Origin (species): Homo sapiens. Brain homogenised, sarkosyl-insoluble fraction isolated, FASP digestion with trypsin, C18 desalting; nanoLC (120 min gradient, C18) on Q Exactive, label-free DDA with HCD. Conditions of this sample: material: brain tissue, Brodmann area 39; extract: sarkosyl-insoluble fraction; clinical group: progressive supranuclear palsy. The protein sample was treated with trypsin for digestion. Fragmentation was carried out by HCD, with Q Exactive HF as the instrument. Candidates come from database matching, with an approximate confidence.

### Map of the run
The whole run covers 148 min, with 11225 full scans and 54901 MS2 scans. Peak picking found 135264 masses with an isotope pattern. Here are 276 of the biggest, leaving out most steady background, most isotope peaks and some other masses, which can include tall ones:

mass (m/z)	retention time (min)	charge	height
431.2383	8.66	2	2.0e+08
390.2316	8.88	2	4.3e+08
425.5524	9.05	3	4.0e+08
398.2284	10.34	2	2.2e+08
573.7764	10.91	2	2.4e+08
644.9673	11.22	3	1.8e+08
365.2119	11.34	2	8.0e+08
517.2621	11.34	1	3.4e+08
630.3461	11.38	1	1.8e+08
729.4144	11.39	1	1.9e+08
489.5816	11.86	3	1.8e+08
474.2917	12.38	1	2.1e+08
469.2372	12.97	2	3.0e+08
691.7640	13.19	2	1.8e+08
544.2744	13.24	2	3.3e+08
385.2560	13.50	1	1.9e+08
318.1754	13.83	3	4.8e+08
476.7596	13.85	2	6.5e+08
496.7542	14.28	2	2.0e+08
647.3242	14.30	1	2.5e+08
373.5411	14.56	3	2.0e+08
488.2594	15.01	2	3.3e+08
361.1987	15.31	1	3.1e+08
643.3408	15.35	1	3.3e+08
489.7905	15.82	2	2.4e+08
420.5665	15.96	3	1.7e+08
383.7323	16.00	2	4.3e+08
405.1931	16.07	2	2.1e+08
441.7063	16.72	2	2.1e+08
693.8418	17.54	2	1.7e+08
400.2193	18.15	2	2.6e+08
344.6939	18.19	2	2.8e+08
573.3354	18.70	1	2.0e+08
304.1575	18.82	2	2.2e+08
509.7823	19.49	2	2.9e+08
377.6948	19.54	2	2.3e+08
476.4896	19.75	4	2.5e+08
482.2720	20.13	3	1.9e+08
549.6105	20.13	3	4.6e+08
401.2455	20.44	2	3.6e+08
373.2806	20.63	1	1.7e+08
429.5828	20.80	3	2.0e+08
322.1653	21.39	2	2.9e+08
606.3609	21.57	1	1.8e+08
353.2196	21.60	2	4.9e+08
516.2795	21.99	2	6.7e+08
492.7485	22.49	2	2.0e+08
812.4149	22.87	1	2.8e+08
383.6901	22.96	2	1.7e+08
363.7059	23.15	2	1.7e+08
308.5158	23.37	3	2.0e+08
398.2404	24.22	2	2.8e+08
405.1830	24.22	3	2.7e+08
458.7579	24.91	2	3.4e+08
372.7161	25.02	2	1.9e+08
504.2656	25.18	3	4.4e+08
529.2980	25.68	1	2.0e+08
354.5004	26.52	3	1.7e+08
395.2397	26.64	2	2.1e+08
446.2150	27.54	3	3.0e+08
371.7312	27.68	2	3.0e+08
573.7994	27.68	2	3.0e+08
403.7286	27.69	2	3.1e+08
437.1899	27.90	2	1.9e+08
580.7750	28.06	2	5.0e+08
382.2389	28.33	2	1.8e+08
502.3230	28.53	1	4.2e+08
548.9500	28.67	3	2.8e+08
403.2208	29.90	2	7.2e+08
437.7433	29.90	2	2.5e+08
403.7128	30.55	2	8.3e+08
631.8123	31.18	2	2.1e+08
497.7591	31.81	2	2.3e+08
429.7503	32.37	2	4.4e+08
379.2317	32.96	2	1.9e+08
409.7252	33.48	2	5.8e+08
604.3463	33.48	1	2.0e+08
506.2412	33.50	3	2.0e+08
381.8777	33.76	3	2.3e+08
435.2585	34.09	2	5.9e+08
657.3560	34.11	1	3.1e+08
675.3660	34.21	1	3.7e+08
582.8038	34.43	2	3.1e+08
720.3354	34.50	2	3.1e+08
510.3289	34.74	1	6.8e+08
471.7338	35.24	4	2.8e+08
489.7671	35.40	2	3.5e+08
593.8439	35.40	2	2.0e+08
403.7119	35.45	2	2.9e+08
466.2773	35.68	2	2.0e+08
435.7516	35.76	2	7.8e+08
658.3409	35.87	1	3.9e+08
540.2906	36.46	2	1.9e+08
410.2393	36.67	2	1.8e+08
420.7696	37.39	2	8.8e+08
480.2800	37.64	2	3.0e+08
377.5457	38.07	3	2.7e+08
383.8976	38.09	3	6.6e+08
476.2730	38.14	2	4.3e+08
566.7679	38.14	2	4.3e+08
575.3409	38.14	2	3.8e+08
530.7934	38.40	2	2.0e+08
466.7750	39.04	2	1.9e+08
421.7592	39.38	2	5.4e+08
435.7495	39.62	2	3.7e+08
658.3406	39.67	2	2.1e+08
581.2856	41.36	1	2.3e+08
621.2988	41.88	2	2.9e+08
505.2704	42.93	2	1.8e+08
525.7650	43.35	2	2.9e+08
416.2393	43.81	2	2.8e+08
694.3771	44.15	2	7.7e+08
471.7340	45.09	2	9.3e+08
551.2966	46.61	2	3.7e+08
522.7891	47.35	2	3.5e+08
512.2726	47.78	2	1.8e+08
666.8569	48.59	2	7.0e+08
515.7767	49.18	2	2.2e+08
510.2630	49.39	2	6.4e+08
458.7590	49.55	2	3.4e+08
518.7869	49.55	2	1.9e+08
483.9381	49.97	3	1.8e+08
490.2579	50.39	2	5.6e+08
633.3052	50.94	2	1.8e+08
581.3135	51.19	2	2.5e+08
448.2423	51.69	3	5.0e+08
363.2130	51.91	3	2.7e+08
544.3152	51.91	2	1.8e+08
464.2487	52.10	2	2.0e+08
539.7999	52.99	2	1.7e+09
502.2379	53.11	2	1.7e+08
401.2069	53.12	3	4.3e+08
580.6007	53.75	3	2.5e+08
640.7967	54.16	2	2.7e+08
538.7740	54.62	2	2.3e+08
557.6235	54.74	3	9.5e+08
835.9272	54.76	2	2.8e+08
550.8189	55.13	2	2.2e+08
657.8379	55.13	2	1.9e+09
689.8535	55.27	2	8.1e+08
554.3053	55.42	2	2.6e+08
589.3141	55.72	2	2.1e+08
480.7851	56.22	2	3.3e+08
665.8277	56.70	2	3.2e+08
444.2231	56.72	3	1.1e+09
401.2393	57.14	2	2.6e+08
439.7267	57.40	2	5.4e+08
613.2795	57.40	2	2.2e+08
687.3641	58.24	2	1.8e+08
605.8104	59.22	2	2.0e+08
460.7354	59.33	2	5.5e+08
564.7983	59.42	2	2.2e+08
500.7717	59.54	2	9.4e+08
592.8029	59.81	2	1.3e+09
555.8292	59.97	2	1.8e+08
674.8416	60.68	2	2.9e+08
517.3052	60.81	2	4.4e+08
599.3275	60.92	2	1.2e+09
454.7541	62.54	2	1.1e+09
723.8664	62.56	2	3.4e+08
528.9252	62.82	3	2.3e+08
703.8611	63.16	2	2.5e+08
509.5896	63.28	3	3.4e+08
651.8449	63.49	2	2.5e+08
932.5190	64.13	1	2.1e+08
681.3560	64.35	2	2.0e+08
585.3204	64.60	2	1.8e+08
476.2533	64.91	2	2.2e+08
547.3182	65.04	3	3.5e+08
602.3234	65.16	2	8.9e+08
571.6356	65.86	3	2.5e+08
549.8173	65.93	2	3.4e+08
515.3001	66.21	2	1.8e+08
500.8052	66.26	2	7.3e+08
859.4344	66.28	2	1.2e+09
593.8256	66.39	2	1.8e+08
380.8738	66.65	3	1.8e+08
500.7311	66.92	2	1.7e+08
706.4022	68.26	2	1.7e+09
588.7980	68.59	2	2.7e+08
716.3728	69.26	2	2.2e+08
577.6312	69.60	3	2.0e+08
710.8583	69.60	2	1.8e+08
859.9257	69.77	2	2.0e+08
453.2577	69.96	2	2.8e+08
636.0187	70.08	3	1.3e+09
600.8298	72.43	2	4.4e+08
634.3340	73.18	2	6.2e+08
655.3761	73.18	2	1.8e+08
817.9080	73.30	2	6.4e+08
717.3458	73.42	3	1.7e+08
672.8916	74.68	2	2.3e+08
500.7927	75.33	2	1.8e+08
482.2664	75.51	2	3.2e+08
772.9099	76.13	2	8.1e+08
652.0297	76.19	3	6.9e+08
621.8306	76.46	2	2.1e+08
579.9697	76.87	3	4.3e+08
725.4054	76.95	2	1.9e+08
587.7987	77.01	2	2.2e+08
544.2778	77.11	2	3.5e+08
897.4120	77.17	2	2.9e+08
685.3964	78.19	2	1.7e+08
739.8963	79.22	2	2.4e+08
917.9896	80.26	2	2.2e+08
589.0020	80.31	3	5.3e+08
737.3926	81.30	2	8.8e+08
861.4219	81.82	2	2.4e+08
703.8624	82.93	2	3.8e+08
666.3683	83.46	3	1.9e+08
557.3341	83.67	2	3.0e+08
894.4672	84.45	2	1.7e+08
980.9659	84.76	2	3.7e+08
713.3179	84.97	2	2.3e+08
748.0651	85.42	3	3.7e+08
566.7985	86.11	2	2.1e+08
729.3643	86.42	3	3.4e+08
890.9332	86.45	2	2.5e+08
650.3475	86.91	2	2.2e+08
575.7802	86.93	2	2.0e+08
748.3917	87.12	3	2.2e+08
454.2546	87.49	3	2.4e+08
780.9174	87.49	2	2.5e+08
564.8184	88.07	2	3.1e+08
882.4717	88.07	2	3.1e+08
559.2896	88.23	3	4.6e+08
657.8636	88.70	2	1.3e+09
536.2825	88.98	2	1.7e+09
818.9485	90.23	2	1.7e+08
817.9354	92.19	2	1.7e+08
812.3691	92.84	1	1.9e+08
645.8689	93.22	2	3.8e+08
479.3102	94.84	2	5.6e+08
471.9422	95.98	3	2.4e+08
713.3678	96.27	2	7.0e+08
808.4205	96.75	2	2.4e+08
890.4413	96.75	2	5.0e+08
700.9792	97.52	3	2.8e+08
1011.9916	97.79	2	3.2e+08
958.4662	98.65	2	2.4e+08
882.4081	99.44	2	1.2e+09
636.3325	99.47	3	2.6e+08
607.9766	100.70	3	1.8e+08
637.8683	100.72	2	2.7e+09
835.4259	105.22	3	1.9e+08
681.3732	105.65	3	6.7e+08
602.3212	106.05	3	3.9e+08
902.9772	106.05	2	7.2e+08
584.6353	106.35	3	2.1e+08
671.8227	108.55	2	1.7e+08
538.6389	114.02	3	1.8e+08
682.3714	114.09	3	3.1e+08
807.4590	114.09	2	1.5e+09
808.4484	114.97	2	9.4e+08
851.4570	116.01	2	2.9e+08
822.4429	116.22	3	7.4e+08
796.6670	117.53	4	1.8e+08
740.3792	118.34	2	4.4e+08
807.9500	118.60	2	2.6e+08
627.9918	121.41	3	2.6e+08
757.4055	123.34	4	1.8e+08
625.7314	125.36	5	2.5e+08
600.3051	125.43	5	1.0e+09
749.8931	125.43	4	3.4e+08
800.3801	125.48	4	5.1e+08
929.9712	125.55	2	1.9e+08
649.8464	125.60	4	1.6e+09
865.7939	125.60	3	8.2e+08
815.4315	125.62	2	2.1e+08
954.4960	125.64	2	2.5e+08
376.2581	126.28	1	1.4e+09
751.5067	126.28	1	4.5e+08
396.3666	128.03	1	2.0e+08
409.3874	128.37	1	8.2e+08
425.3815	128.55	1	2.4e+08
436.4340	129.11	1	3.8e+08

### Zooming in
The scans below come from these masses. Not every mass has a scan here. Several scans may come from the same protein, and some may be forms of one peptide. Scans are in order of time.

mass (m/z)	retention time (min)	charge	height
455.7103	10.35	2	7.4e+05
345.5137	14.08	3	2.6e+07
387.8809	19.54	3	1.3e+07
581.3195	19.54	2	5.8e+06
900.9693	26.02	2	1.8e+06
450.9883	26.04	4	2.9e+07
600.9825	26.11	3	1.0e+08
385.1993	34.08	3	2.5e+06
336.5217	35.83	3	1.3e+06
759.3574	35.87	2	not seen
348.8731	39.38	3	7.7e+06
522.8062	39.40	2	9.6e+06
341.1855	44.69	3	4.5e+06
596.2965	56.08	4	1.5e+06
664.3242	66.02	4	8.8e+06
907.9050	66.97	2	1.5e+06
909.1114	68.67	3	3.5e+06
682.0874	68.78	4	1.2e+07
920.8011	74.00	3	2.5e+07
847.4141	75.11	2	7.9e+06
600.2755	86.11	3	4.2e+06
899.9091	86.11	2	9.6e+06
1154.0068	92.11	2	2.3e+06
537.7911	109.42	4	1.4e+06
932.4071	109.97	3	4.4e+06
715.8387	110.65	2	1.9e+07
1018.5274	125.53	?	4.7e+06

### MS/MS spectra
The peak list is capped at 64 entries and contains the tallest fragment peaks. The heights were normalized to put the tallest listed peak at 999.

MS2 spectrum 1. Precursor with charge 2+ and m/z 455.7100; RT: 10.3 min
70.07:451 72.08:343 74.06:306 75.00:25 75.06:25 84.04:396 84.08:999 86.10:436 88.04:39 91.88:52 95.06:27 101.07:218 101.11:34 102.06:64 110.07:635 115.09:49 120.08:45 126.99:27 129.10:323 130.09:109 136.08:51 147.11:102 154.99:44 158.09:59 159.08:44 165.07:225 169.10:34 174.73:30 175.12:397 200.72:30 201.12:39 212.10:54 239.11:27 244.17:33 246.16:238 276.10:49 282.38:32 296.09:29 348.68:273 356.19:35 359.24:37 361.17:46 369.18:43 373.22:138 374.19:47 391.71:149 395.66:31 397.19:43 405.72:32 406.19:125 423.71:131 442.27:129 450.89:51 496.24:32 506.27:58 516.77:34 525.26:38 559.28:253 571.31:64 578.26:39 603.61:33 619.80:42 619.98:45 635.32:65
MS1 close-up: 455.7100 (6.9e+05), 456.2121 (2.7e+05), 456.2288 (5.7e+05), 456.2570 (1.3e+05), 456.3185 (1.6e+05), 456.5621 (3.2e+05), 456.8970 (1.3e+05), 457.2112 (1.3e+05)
Peptide candidates: {"M[+15.9949]QEM[+15.9949]IAR": "99%"}
Peak labels: 86.10 imm. L/I | 175.12 y1 | 84.04 imm. E-H2O | 246.16 y2 | 101.07 imm. Q | 423.71 parent-CH4SO²⁺ | 442.27 y4-CH4SO | 635.32 y5 | 102.06 imm. E | 571.31 y5-CH4SO | 158.09 y1-NH3 | 506.27 y4 | 212.10 b2-CH4SO | 276.10 b2 | 359.24 y3

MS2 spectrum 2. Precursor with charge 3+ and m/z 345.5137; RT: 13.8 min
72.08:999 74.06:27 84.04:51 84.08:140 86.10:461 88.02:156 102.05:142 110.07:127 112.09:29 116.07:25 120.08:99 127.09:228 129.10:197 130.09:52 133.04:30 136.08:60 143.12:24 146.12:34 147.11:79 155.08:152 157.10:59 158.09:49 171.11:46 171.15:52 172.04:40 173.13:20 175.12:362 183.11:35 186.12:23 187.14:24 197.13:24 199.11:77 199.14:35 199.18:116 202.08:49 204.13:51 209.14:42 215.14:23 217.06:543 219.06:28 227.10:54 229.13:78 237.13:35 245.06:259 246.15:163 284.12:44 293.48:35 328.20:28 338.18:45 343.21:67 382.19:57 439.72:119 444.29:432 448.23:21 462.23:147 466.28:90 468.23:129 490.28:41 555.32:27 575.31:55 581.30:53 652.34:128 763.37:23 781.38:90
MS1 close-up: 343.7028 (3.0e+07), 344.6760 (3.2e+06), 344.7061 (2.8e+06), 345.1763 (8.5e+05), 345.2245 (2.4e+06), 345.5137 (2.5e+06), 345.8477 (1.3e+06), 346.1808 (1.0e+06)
Peptide candidates: {"VGPEADKYR": "99%"}
Peak labels: 72.08 imm. V | 175.12 y1 | 129.10 a2 | 102.05 imm. E | 84.08 imm. K-NH3 | 468.23 y8²⁺ | 652.34 y5 | 439.72 y7²⁺ | 781.38 y6 | 466.28 y3 | 136.08 imm. Y | 157.10 b2 | 382.19 y6-H2O²⁺ | 581.30 y4 | 84.04 imm. E-H2O | 158.09 y1-NH3 | 338.18 y2 | 284.12 internal-GPE | 293.48 y7³⁺ | 112.09 imm. R-NH3 | 763.37 y6-H2O

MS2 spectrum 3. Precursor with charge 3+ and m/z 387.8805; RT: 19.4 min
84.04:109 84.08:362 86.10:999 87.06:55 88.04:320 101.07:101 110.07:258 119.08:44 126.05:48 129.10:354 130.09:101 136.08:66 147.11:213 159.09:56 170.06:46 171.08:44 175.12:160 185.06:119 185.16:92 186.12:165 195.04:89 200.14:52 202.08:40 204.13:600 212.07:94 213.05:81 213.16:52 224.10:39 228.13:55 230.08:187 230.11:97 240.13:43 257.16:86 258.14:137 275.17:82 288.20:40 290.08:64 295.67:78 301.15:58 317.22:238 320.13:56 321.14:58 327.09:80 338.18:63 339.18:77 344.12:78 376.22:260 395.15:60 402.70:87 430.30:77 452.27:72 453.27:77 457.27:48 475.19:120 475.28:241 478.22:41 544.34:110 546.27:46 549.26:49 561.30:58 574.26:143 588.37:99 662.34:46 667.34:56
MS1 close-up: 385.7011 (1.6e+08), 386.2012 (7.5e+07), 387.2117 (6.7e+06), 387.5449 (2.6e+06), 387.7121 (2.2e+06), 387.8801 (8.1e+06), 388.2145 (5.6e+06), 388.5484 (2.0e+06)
Peptide candidates: {"GKDCAVIVTQK": "99%"}
Peak labels: 86.10 imm. L/I | 84.08 imm. K-NH3 | 129.10 y1-H2O | 88.04 imm. D | 376.22 y3 | 475.28 y4 | 147.11 y1 | 186.12 b2 | 574.26 b6 | 258.14 y2-NH3 | 475.19 b5 | 84.04 imm. Q-NH3 | 101.07 imm. Q | 130.09 y1-NH3 | 588.37 y5 | 257.16 y2-H2O | 275.17 y2 | 290.08 internal-DCA | 301.15 b3 | 457.27 y4-H2O | 546.27 a6
Looks chimeric with: DNNLLGK (2+), giving 204.13 y2 | 230.08 b2 | 317.22 y3 | 344.12 b3 | 430.30 y4 | 544.34 y5

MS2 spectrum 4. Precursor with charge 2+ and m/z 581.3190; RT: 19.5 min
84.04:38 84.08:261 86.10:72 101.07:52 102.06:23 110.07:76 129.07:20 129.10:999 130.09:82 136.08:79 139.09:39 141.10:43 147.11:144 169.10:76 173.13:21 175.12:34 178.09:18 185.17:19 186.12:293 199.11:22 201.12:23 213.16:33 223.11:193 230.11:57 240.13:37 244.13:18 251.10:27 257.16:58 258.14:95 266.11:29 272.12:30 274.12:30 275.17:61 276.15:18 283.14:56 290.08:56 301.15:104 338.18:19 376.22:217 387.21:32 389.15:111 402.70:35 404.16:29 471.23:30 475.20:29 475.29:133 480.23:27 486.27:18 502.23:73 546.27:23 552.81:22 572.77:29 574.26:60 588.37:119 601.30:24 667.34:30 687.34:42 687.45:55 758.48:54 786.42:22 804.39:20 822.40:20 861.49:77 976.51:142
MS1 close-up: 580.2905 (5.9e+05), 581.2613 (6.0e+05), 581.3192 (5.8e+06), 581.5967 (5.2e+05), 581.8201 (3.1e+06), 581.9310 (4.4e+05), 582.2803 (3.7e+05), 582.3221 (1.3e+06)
The same neutral mass as scan 3, at another charge and at about the same time. Shared peaks include that scan's b3, b5, b6, y1, y2, y3, y4 and y5.
Peptide candidates: {"GKDCAVIVTQK": "99%"}
Peak labels: 129.10 y1-H2O | 186.12 b2 | 84.08 imm. K-NH3 | 376.22 y3 | 147.11 y1 | 976.51 y9 | 475.29 y4 | 588.37 y5 | 389.15 internal-DCAV | 301.15 b3 | 258.14 y2-NH3 | 130.09 y1-NH3 | 861.49 y8 | 169.10 b2-NH3 | 86.10 imm. L/I | 275.17 y2 | 574.26 b6 | 257.16 y2-H2O | 230.11 internal-TQ | 283.14 b3-H2O | 290.08 internal-DCA | 758.48 y7 | 101.07 imm. Q | 84.04 imm. Q-NH3 | 213.16 internal-VI | 387.21 internal-CAVI | 274.12 internal-CAV | 404.16 b4 | 475.20 b5 | 546.27 a6 | 201.12 internal-VT | 552.81 y10²⁺ | 786.42 b8 | 173.13 internal-VT-CO | 185.17 internal-VI-CO | 244.13 internal-KD

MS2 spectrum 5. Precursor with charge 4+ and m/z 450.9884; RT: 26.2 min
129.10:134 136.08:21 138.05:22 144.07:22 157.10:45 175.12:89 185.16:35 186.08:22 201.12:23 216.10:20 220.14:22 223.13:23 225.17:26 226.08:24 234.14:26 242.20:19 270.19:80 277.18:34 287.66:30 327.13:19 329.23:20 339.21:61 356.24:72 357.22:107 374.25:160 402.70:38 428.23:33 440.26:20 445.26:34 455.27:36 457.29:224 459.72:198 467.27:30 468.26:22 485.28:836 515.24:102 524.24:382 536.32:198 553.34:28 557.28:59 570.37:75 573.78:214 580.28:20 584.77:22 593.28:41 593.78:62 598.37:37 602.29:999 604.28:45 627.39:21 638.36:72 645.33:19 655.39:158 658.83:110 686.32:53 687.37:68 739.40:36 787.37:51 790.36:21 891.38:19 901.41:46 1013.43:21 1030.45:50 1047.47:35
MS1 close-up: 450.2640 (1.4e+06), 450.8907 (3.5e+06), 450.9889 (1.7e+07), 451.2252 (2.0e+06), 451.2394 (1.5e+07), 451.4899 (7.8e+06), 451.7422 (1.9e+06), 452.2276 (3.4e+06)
Peptide candidates: {"RLSQIGVENTEENRR": "99%"}
Peak labels: 602.29 y10²⁺ | 485.28 b4 | 524.24 y8²⁺ | 457.29 a4 | 573.78 y9²⁺ | 459.72 y7²⁺ | 655.39 b6 | 129.10 internal-GV-CO | 658.83 y11²⁺ | 357.22 b3 | 515.24 y8-H2O²⁺ | 175.12 y1 | 270.19 b2 | 570.37 a5 | 638.36 b6-NH3 | 593.78 y10-NH3²⁺ | 339.21 b3-H2O | 557.28 y4-NH3 | 686.32 y5-NH3 | 787.37 y6-NH3 | 1030.45 y8-NH3 | 901.41 y7-NH3 | 157.10 internal-GV | 593.28 y10-H2O²⁺ | 402.70 y6²⁺ | 598.37 b5 | 1047.47 y8 | 445.26 y3 | 428.23 y3-NH3 | 287.66 y4²⁺ | 467.27 b4-H2O | 234.14 b4-H2O²⁺ | 223.13 y3²⁺ | 201.12 internal-LS | 468.26 b4-NH3 | 627.39 a6 | 329.23 a3 | 216.10 internal-SQ | 242.20 a2

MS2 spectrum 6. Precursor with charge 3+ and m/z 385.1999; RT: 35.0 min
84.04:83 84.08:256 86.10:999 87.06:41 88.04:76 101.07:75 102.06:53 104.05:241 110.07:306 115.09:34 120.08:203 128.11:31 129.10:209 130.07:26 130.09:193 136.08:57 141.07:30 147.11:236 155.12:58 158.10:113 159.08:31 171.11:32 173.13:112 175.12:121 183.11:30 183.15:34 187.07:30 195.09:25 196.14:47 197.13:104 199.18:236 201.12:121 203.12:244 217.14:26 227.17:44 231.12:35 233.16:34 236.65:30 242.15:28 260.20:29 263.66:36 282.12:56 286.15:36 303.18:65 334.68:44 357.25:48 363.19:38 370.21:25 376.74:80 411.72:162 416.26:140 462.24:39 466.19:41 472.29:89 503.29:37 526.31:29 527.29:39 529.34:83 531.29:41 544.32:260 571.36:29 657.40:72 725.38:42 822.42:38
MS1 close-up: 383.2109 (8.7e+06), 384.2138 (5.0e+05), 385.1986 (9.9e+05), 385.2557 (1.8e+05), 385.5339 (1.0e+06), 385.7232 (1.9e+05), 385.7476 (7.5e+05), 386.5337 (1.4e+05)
Peptide candidates: {"MVTPGHACPIK": "99%"}
Peak labels: 86.10 imm. L/I | 110.07 imm. H | 84.08 imm. K-NH3 | 203.12 a2 | 104.05 imm. M | 147.11 y1 | 129.10 y1-H2O | 130.09 y1-NH3 | 411.72 y8²⁺ | 201.12 internal-VT | 173.13 internal-VT-CO | 357.25 y3 | 334.68 y6²⁺ | 725.38 y7 | 466.19 internal-PGHAC | 531.29 y5 | 462.24 y9²⁺ | 822.42 y8 | 363.19 y7²⁺ | 231.12 b2 | 183.11 internal-VT-H2O | 260.20 y2 | 195.09 internal-GH

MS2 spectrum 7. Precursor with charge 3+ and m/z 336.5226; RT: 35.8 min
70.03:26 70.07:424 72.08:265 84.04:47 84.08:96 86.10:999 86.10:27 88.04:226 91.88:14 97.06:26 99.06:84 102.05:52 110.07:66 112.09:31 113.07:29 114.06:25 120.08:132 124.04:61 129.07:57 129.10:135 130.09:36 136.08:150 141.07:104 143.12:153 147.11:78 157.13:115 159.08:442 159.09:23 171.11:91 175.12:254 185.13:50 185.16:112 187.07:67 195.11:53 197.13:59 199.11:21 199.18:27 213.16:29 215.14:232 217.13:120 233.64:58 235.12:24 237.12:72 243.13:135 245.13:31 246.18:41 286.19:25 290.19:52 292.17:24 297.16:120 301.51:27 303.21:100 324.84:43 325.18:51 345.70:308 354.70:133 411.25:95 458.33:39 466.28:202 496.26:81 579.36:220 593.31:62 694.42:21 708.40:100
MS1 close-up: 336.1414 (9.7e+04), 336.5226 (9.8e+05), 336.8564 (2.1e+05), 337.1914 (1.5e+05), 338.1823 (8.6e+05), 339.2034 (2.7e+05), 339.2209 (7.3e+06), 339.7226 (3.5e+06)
Peptide candidates: {"DALEIYKR": "80%", "other": "20%"}
Peak labels: 86.10 imm. L/I | 159.08 a2 | 345.70 y5-H2O²⁺ | 175.12 y1 | 215.14 internal-LE-CO | 88.04 a1 | 579.36 y4 | 466.28 y3 | 136.08 imm. Y | 243.13 internal-LE | 354.70 y5²⁺ | 157.13 internal-AL-CO | 708.40 y5 | 303.21 y2 | 84.08 imm. K-NH3 | 411.25 y6²⁺ | 187.07 b2 | 233.64 y3²⁺ | 290.19 y4²⁺ | 102.05 imm. E | 185.13 internal-AL | 84.04 imm. E-H2O | 112.09 imm. R-NH3 | 286.19 y2-NH3 | 292.17 internal-YK

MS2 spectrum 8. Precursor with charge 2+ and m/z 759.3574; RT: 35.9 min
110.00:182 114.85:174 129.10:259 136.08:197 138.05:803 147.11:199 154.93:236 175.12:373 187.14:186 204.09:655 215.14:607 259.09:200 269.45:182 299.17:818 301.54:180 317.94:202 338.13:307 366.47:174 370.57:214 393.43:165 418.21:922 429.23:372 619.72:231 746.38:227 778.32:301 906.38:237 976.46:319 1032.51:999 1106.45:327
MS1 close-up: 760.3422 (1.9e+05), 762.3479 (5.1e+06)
Peptide candidates: {"VAQLEAQCQEPC[+71.0371]K": "75%", "other": "25%"}
Peak labels: 418.21 y3 | 299.17 b3 | 1106.45 y9 | 778.32 y6 | 129.10 y1-H2O | 906.38 y7 | 147.11 y1

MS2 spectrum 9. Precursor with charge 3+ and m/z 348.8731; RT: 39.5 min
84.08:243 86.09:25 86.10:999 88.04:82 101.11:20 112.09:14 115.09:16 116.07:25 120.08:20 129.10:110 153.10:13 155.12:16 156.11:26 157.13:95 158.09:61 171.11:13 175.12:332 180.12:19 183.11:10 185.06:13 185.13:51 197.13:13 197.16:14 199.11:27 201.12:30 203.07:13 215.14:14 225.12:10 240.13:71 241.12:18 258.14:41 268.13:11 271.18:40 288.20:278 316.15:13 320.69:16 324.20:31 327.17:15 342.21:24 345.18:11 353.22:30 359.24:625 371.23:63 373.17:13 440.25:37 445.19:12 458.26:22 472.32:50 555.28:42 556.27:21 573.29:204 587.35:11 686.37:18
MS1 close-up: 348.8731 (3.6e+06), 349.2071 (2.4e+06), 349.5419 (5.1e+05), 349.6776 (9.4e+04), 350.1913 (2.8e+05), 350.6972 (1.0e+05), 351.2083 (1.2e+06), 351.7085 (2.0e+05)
Peptide candidates: {"KELSDIALR": "99%"}
Peak labels: 86.10 imm. L/I | 359.24 y3 | 175.12 y1 | 288.20 y2 | 84.08 imm. K-NH3 | 573.29 b5 | 157.13 internal-IA-CO | 88.04 imm. D | 240.13 b2-H2O | 371.23 b3 | 158.09 y1-NH3 | 185.13 internal-IA | 472.32 y4 | 555.28 b5-H2O | 258.14 b2 | 271.18 y2-NH3 | 440.25 b4-H2O | 201.12 internal-LS | 353.22 b3-H2O | 342.21 y3-NH3 | 458.26 b4 | 101.11 a1 | 180.12 y3²⁺ | 241.12 b2-NH3 | 686.37 b6 | 112.09 imm. R-NH3 | 185.06 internal-SD-H2O | 316.15 internal-LSD | 203.07 internal-SD | 445.19 internal-ELSD | 587.35 y5 | 183.11 internal-LS-H2O

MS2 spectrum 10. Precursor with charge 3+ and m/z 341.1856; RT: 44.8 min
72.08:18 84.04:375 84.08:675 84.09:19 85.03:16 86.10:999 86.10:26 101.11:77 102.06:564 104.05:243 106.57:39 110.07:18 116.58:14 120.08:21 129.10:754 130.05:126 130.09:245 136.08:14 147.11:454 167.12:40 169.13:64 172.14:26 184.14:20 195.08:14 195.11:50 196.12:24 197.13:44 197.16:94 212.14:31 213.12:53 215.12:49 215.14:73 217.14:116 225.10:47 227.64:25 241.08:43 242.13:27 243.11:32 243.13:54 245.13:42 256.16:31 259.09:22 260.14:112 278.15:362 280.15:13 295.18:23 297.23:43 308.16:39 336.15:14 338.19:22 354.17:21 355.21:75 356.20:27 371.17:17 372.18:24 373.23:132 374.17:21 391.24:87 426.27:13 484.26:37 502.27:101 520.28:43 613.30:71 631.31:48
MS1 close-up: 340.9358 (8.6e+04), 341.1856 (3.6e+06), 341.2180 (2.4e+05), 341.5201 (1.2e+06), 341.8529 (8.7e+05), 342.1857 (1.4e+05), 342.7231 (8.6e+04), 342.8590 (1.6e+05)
Peptide candidates: {"KMLEEIMK": "99%"}
Peak labels: 86.10 imm. L/I | 129.10 y1-H2O | 84.08 imm. K-NH3 | 102.06 imm. E | 147.11 y1 | 84.04 imm. E-H2O | 278.15 y2 | 130.09 y1-NH3 | 104.05 imm. M | 373.23 b3 | 217.14 internal-ML-CO | 260.14 b2 | 502.27 b4 | 391.24 y3 | 101.11 a1 | 355.21 b3-H2O | 215.14 internal-LE-CO | 613.30 b5-H2O | 243.13 internal-LE | 631.31 b5 | 241.08 internal-EE-H2O | 520.28 y4 | 245.13 internal-ML | 484.26 b4-H2O | 243.11 b2-NH3 | 242.13 b2-H2O | 356.20 b3-NH3 | 372.18 internal-LEE | 196.12 y3²⁺ | 259.09 internal-EE | 354.17 internal-LEE-H2O | 374.17 internal-MLE

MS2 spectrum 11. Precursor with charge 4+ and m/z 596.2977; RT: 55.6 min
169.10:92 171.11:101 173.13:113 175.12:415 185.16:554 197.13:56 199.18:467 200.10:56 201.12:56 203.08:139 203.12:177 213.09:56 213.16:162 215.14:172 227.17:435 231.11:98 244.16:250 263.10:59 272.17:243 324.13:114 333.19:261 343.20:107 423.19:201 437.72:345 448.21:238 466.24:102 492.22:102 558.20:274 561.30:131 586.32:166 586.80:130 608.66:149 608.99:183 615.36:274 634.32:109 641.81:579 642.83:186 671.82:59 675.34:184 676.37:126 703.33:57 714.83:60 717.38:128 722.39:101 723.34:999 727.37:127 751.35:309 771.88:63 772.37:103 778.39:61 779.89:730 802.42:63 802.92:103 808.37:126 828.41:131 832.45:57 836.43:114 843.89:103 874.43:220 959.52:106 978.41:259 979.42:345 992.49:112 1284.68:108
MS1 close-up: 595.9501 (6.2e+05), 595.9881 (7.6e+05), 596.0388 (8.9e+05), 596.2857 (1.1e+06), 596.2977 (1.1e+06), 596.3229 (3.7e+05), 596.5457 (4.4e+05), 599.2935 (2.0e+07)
Peptide candidates: no reliable match

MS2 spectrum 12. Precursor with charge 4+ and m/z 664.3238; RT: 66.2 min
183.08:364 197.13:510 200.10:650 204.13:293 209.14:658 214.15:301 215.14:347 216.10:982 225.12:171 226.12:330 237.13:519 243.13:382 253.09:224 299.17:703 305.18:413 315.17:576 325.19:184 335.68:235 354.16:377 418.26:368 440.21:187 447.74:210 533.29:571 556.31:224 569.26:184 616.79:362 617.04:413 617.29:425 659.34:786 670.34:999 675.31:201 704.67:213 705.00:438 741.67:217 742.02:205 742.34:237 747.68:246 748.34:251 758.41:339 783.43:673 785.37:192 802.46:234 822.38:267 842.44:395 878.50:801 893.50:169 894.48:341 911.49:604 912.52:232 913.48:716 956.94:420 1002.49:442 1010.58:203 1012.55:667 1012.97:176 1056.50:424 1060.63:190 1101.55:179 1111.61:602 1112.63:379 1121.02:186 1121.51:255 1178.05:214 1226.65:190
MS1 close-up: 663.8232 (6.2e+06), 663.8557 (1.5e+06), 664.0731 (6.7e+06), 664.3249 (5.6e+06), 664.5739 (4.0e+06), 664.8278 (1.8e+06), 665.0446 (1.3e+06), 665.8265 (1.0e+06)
Peptide candidates: {"VAQLEAQCQEPCKDTVQIHDITGK": "90%"}
Peak labels: 299.17 b3 | 783.43 y7 | 911.49 y8 | 1111.61 y10 | 533.29 y5 | 305.18 y3 | 418.26 y4 | 204.13 y2 | 335.68 y6²⁺ | 556.31 y10²⁺

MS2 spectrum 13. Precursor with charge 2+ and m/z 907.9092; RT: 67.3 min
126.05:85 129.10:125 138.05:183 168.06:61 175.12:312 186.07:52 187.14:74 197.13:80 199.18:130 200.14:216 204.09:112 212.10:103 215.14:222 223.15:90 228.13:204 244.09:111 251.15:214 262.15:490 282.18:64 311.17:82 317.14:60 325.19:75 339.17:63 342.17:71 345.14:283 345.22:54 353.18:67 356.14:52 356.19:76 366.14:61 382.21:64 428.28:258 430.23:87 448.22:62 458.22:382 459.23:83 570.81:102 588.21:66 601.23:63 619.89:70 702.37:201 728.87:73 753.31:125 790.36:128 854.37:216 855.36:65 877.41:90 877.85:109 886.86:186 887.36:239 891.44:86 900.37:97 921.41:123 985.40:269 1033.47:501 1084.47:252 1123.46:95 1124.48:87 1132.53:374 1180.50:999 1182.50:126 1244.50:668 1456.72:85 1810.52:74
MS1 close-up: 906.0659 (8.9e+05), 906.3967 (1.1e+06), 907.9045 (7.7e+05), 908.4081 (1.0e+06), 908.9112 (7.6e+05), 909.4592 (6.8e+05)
Peptide candidates: {"ITENIGCVMTGM[+15.9949]TADSR": "99%"}
Peak labels: 1180.50 y12-CH4SO | 1244.50 y12 | 262.15 y2 | 458.22 b4 | 175.12 y1 | 345.14 internal-TEN | 985.40 y9 | 1084.47 y10 | 215.14 b2 | 854.37 y8 | 790.36 y8-CH4SO | 753.31 y7 | 921.41 y9-CH4SO | 430.23 a4 | 197.13 b2-H2O | 187.14 a2 | 448.22 y4

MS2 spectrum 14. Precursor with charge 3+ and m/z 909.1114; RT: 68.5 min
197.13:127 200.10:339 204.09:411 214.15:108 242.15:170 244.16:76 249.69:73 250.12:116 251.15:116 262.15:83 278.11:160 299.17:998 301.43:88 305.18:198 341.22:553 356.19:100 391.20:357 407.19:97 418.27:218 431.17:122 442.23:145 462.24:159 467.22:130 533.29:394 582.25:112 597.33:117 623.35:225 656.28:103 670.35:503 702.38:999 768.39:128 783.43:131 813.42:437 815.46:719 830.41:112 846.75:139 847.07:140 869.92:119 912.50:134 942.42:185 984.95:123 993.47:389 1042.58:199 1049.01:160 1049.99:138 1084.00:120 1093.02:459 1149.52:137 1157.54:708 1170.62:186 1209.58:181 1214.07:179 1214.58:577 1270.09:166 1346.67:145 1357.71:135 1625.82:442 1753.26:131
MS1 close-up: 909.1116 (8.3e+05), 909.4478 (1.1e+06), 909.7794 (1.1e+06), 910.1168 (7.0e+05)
Peptide candidates: {"VAQLEAQCQEPC[+71.0371]KDTVQIHDITGK": "35%", "other": "65%"}
Peak labels: 299.17 b3 | 1157.54 y20²⁺ | 341.22 internal-VQI | 670.35 y6 | 1093.02 y19²⁺ | 1625.82 y14 | 813.42 y14²⁺ | 533.29 y5 | 993.47 y17²⁺ | 418.27 y4 | 305.18 y3 | 1214.07 y21²⁺ | 442.23 internal-AQLE | 783.43 y7 | 467.22 internal-HDIT | 984.95 y17-NH3²⁺ | 1084.00 y19-H2O²⁺

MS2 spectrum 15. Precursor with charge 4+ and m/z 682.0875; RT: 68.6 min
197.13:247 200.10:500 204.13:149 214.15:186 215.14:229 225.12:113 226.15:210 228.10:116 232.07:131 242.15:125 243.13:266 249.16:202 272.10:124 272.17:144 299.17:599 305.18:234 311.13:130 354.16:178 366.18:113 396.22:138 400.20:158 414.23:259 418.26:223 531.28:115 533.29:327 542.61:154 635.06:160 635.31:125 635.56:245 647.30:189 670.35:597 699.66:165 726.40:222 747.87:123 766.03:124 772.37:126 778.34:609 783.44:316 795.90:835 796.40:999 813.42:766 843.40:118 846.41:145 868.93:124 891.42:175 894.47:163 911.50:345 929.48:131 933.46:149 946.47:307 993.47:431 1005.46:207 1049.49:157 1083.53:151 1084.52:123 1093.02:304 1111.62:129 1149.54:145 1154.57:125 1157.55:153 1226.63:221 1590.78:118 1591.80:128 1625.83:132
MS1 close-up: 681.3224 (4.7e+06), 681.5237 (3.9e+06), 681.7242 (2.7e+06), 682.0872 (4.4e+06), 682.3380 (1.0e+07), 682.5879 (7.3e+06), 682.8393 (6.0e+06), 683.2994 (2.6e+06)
Compared with scan 12, this peptide measures about 71.05 Da heavier. Shared peaks include scan 12's b3, y2, y3, y4, y5, y7, y8 and y10.
Peptide candidates: {"VAQLEAQCQEPC[+71.0371]KDTVQIHDITGK": "70%", "other": "30%"}
Peak labels: 813.42 y14²⁺ | 299.17 b3 | 670.35 y6 | 993.47 y17²⁺ | 911.50 y8 | 533.29 y5 | 783.44 y7 | 1093.02 y19²⁺ | 305.18 y3 | 418.26 y4 | 1226.63 y11 | 894.47 y8-NH3 | 400.20 internal-PC[+71.0371]K | 542.61 y14³⁺ | 1157.55 y20²⁺ | 204.13 y2 | 933.46 y16-NH3²⁺ | 1625.83 y14 | 1111.62 y10 | 868.93 y15-H2O²⁺ | 1084.52 y19-NH3²⁺ | 843.40 b8 | 366.18 internal-IHD

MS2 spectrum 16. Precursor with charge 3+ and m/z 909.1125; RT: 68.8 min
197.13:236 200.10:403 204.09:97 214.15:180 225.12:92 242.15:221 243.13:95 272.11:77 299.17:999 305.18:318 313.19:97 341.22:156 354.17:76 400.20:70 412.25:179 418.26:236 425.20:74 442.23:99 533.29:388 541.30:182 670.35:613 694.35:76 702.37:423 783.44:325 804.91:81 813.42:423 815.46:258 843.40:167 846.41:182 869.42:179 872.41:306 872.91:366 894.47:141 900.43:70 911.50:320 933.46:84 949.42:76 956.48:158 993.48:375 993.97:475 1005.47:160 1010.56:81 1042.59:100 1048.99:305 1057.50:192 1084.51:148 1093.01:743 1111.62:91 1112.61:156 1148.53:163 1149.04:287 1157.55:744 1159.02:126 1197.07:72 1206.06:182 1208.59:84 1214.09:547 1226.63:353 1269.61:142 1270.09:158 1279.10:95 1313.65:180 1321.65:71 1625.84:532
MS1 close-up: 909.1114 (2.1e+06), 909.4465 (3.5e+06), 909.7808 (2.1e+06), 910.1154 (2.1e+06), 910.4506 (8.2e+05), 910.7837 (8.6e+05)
Relative to scan 12, this peptide measures about 71.05 Da heavier. The peaks in common include that scan's b3, y3, y4, y5, y7, y8 and y10.
Peptide candidates: {"VAQLEAQCQEPC[+71.0371]KDTVQIHDITGK": "75%", "other": "25%"}
Peak labels: 299.17 b3 | 1157.55 y20²⁺ | 1093.01 y19²⁺ | 670.35 y6 | 1214.09 y21²⁺ | 1625.84 y14 | 813.42 y14²⁺ | 200.10 internal-AQ | 533.29 y5 | 993.48 y17²⁺ | 1226.63 y11 | 783.44 y7 | 911.50 y8 | 305.18 y3 | 1048.99 y18-NH3²⁺ | 1149.04 y20-NH3²⁺ | 418.26 y4 | 242.15 internal-QL | 1057.50 y18²⁺ | 541.30 b5 | 214.15 internal-QL-CO | 1313.65 y23²⁺ | 869.42 y15-NH3²⁺ | 412.25 b4 | 843.40 b8 | 1148.53 y20-H2O²⁺ | 341.22 internal-VQI | 1084.51 y19-NH3²⁺ | 1269.61 y22-NH3²⁺ | 894.47 y8-NH3 | 442.23 internal-AQLE | 313.19 internal-AQL | 243.13 internal-LE | 225.12 internal-LE-H2O | 1111.62 y10 | 933.46 y16-NH3²⁺ | 804.91 y14-NH3²⁺ | 1010.56 y9 | 272.11 internal-PC[+71.0371] | 400.20 internal-PC[+71.0371]K

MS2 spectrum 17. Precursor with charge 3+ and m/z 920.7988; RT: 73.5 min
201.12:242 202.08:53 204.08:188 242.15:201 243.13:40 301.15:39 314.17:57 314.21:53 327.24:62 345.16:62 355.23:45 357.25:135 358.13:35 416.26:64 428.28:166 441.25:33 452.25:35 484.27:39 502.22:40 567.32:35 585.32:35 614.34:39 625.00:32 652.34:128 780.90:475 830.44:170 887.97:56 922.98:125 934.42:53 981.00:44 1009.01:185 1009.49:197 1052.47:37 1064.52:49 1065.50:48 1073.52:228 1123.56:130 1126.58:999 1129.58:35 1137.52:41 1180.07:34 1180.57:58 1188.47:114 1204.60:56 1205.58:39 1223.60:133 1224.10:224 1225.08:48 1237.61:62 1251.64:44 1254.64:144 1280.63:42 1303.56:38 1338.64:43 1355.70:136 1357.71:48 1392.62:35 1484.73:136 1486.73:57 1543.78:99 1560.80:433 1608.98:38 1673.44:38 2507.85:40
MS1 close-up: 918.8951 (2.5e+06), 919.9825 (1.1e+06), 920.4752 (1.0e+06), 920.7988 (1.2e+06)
Peptide candidates: {"SLLSN[+0.9840]VEGDNAVPMQHNNRPTQPLK": "45%", "SLLSNVEGDNAVPMQHNNRPTQPLK via the M+1 peak": "15%", "SLLSNVEGDN[+0.9840]AVPMQHNNRPTQPLK": "5%", "other": "35%"}
Peak labels (best match): 780.90 y13²⁺ | 1560.80 y13 | 201.12 b2 | 1073.52 y19²⁺ | 1224.10 y22²⁺ | 1009.01 y18²⁺ | 830.44 y14²⁺ | 357.25 y3 | 922.98 y16²⁺ | 1543.78 y13-NH3 | 1180.57 y21²⁺ | 314.21 b3 | 1064.52 y19-H2O²⁺ | 1280.63 y23²⁺ | 358.13 internal-GDNA

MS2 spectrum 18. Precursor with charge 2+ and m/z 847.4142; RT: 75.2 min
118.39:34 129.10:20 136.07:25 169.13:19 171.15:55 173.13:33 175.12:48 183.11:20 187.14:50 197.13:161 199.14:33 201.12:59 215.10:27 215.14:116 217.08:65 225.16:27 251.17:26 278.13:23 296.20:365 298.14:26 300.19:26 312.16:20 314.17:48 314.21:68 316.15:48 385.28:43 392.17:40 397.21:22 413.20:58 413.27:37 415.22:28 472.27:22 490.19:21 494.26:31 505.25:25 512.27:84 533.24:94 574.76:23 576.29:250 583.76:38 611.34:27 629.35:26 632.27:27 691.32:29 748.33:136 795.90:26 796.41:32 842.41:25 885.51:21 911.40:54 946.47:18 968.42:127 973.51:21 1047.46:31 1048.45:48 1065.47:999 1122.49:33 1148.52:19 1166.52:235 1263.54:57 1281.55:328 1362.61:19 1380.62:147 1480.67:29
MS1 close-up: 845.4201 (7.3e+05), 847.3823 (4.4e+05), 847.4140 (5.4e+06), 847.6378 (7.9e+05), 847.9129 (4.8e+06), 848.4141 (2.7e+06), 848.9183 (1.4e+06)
Peptide candidates: {"LTVVDTPGYGDAINCR": "99%"}
Peak labels: 1065.47 y10 | 296.20 b3-H2O | 1281.55 y12 | 576.29 y5 | 1166.52 y11 | 197.13 b2-H2O | 1380.62 y13 | 748.33 y7 | 968.42 y9 | 215.14 b2 | 533.24 y10²⁺ | 314.21 b3 | 217.08 internal-DT | 201.12 internal-TV | 413.20 internal-VDTP | 1263.54 y12-H2O | 171.15 internal-VV-CO | 911.40 y8 | 187.14 a2 | 175.12 y1 | 1048.45 y10-NH3 | 316.15 internal-VDT | 314.17 internal-VVD | 385.28 a4 | 392.17 y3 | 583.76 y11²⁺ | 413.27 b4 | 199.14 internal-VV | 173.13 internal-TV-CO | 1047.46 y10-H2O | 691.32 y6 | 415.22 internal-TVVD | 611.34 b6-H2O | 215.10 internal-VD | 632.27 y12-H2O²⁺ | 298.14 internal-VDT-H2O | 300.19 internal-TVV | 629.35 b6 | 505.25 y4 | 136.07 imm. Y | 278.13 y2 | 574.76 y11-H2O²⁺ | 490.19 internal-PGYGD | 183.11 internal-TV-H2O | 1148.52 y11-H2O | 1362.61 y13-H2O

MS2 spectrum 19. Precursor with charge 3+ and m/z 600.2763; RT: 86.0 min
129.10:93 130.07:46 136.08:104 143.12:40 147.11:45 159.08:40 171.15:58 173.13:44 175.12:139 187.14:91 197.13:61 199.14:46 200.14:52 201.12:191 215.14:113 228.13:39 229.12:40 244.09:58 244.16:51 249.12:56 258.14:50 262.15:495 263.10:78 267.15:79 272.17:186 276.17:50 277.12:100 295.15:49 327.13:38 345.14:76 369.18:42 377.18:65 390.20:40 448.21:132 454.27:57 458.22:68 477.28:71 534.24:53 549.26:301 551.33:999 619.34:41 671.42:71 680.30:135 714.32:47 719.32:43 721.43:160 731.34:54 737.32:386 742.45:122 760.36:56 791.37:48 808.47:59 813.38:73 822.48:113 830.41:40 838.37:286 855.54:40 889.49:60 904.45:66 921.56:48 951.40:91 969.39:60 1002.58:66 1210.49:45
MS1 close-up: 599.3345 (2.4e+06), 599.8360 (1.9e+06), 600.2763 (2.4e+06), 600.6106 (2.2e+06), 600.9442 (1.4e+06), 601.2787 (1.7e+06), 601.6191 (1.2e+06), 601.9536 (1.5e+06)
Compared with scan 13, the neutral mass is about 16.00 Da lighter. The peaks in common include that scan's b2, b4, y1, y2 and y4. Shifted by that mass: that scan's y7 to 737.32, y8 to 838.37.
Peptide candidates: {"ITENIGCVMTGMTADSR": "99%"}
Peak labels: 262.15 y2 | 737.32 y7 | 549.26 y5 | 838.37 y8 | 175.12 y1 | 680.30 y6 | 448.21 y4 | 215.14 b2 | 187.14 a2 | 951.40 y9-H2O | 345.14 internal-TEN | 813.38 b8-NH3 | 458.22 b4 | 377.18 y3 | 197.13 b2-H2O | 244.09 internal-EN | 731.34 b7 | 200.14 internal-NI-CO | 714.32 b7-NH3 | 1210.49 y12-H2O | 719.32 y7-H2O | 159.08 internal-TG | 830.41 b8 | 228.13 internal-NI | 327.13 internal-TEN-H2O

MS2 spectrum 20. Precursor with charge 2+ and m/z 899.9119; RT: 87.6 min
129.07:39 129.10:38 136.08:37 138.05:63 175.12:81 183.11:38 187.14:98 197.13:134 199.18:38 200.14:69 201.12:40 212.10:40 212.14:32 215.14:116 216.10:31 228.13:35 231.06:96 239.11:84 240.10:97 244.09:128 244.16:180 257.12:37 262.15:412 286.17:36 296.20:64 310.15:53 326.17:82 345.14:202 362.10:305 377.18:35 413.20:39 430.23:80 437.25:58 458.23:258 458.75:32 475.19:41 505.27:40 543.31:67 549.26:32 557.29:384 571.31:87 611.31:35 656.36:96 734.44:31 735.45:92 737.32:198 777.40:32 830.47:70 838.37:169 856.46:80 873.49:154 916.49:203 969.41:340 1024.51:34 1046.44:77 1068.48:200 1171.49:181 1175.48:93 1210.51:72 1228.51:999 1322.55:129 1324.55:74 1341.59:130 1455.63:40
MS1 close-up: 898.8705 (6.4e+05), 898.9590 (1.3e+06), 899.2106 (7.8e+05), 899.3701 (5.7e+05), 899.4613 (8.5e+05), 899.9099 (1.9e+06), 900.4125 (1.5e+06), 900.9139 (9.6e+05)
Same neutral mass as scan 19, in a different charge state, but 2 min later. Recurring here: scan 19's b2, b4, y1, y2, y3, y5, y7 and y8.
Peptide candidates: {"ITENIGCVMTGMTADSR": "99%"}
Peak labels: 1228.51 y12 | 262.15 y2 | 969.41 y9 | 458.23 b4 | 345.14 internal-TEN | 1068.48 y10 | 737.32 y7 | 1171.49 y11 | 838.37 y8 | 197.13 b2-H2O | 1341.59 y13 | 244.09 internal-EN | 215.14 b2 | 187.14 a2 | 571.31 b5 | 326.17 b3-H2O | 175.12 y1 | 430.23 a4 | 1324.55 y13-NH3 | 1210.51 y12-H2O | 200.14 internal-NI-CO | 543.31 a5 | 1455.63 y14 | 611.31 b6-NH3 | 228.13 internal-NI | 377.18 y3 | 549.26 y5 | 216.10 internal-EN-CO

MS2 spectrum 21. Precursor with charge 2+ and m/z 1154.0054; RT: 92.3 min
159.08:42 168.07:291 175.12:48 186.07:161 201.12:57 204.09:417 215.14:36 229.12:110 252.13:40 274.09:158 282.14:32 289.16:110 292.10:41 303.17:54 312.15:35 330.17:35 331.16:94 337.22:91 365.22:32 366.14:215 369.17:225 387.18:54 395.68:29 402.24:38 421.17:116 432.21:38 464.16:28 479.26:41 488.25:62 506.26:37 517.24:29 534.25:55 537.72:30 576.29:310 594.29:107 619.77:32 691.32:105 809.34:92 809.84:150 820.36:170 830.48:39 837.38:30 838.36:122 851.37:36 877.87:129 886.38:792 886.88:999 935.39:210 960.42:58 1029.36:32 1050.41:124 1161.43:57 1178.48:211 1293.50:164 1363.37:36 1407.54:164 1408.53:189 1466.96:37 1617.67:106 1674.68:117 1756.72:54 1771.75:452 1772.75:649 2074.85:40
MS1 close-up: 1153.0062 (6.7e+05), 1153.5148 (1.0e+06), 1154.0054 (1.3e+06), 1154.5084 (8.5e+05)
Peptide candidates: unidentified

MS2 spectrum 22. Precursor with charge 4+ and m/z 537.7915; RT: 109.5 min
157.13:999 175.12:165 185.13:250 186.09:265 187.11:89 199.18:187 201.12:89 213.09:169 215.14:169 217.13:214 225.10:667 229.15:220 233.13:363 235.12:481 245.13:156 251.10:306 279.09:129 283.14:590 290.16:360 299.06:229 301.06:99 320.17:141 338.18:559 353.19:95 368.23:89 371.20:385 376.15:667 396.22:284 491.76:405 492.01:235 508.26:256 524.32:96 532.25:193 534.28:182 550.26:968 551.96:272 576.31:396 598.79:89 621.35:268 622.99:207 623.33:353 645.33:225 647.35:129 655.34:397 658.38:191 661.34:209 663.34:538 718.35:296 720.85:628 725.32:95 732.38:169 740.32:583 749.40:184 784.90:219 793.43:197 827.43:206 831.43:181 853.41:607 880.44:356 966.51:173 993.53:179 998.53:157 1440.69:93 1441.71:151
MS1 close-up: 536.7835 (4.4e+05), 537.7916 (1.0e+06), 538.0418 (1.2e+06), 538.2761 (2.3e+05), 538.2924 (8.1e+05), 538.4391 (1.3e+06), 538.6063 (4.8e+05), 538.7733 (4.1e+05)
Peptide candidates: no confident match

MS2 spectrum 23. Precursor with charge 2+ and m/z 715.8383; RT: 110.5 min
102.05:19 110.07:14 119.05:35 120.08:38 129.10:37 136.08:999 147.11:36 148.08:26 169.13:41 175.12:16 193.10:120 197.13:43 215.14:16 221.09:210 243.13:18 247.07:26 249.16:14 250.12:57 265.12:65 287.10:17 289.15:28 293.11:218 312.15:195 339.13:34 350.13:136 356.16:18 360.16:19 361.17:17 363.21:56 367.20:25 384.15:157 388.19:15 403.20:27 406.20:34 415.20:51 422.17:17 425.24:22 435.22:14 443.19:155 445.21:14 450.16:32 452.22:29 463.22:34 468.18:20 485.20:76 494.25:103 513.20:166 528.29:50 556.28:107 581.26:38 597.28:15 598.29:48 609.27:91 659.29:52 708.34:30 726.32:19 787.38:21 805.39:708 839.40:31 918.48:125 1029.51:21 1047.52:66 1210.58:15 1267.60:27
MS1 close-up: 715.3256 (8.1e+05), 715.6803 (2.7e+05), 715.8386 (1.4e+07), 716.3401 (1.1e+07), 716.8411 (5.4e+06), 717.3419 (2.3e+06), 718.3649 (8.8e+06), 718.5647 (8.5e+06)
Peptide candidates: {"YGYEIPVDMLCK": "99%"}
Peak labels: 136.08 imm. Y | 805.39 y7 | 293.11 internal-YE | 221.09 b2 | 312.15 internal-PVD | 513.20 b4 | 384.15 b3 | 443.19 internal-PVDM | 350.13 internal-GYE | 918.48 y8 | 193.10 a2 | 556.28 internal-PVDML | 494.25 y4 | 609.27 y5 | 485.20 a4 | 1047.52 y9 | 265.12 internal-YE-CO | 250.12 y2 | 363.21 y3 | 659.29 internal-PVDMLC | 197.13 internal-PV | 169.13 internal-PV-CO | 129.10 y1-H2O | 147.11 y1 | 406.20 internal-YEI | 463.22 internal-GYEI | 708.34 y6 | 403.20 y7²⁺ | 1267.60 y11 | 247.07 internal-DM | 425.24 internal-IPVD | 787.38 y7-H2O | 1029.51 y9-H2O | 360.16 internal-DML | 102.05 imm. E | 243.13 internal-EI | 356.16 a3 | 215.14 internal-EI-CO | 1210.58 y10 | 388.19 internal-YEI-H2O | 597.28 y10-NH3²⁺

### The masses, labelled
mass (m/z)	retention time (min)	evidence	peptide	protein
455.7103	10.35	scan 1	M[+15.9949]QEM[+15.9949]IAR	SEPTIN2
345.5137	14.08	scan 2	VGPEADKYR	FGG
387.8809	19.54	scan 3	GKDCAVIVTQK	PSMA6
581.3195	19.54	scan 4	GKDCAVIVTQK	PSMA6
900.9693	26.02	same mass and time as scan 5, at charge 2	RLSQIGVENTEENRR	ALDOC
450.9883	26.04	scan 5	RLSQIGVENTEENRR	ALDOC
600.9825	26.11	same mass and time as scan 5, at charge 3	RLSQIGVENTEENRR	ALDOC
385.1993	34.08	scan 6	MVTPGHACPIK	ALDOC
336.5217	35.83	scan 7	DALEIYKR (uncertain)	-
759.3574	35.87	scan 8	VAQLEAQCQEPC[+71.0371]K (uncertain)	FGG, if the peptide is right
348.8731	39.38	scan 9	KELSDIALR	ALDOC
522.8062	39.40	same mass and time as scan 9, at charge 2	KELSDIALR	ALDOC
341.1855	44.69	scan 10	KMLEEIMK	FGG
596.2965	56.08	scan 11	unassigned	-
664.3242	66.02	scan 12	VAQLEAQCQEPCKDTVQIHDITGK	FGG
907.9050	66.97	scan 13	ITENIGCVMTGM[+15.9949]TADSR	PSMA6
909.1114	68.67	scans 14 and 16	VAQLEAQCQEPC[+71.0371]KDTVQIHDITGK (uncertain)	FGG, if the peptide is right
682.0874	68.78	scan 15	VAQLEAQCQEPC[+71.0371]KDTVQIHDITGK (uncertain)	FGG, if the peptide is right
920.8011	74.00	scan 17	SLLSN[+0.9840]VEGDNAVPMQHNNRPTQPLK (only a guess)	CA1, if the peptide is right
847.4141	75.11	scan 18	LTVVDTPGYGDAINCR	SEPTIN2
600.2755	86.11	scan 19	ITENIGCVMTGMTADSR	PSMA6
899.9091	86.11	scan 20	ITENIGCVMTGMTADSR	PSMA6
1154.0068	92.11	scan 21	unassigned	-
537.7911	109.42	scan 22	unassigned	-
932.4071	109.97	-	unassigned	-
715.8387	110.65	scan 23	YGYEIPVDMLCK	PSMA6
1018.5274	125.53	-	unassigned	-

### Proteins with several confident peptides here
- Scans 1 and 18: 2 peptides of Septin-2 (SEPTIN2, Q15019). These scans cover residues 97-112 and 332-338 of its 361 residues.
- Scans 2, 10 and 12: 3 peptides of Fibrinogen gamma chain (FGG, P02679). These scans cover residues 114-121, 154-177 and 293-301 of its 453 residues. Scans 8, 14, 15 and 16 may belong here too.
- Scans 3, 4, 13, 19, 20 and 23: 3 peptides of Proteasome subunit alpha type-6 (PSMA6, P60900). These scans cover residues 44-54, 72-88 and 105-116 of its 246 residues.
- Scans 5, 6 and 9: 3 peptides of Fructose-bisphosphate aldolase C (ALDOC, P09972). These scans cover residues 14-22, 43-57 and 233-243 of its 364 residues.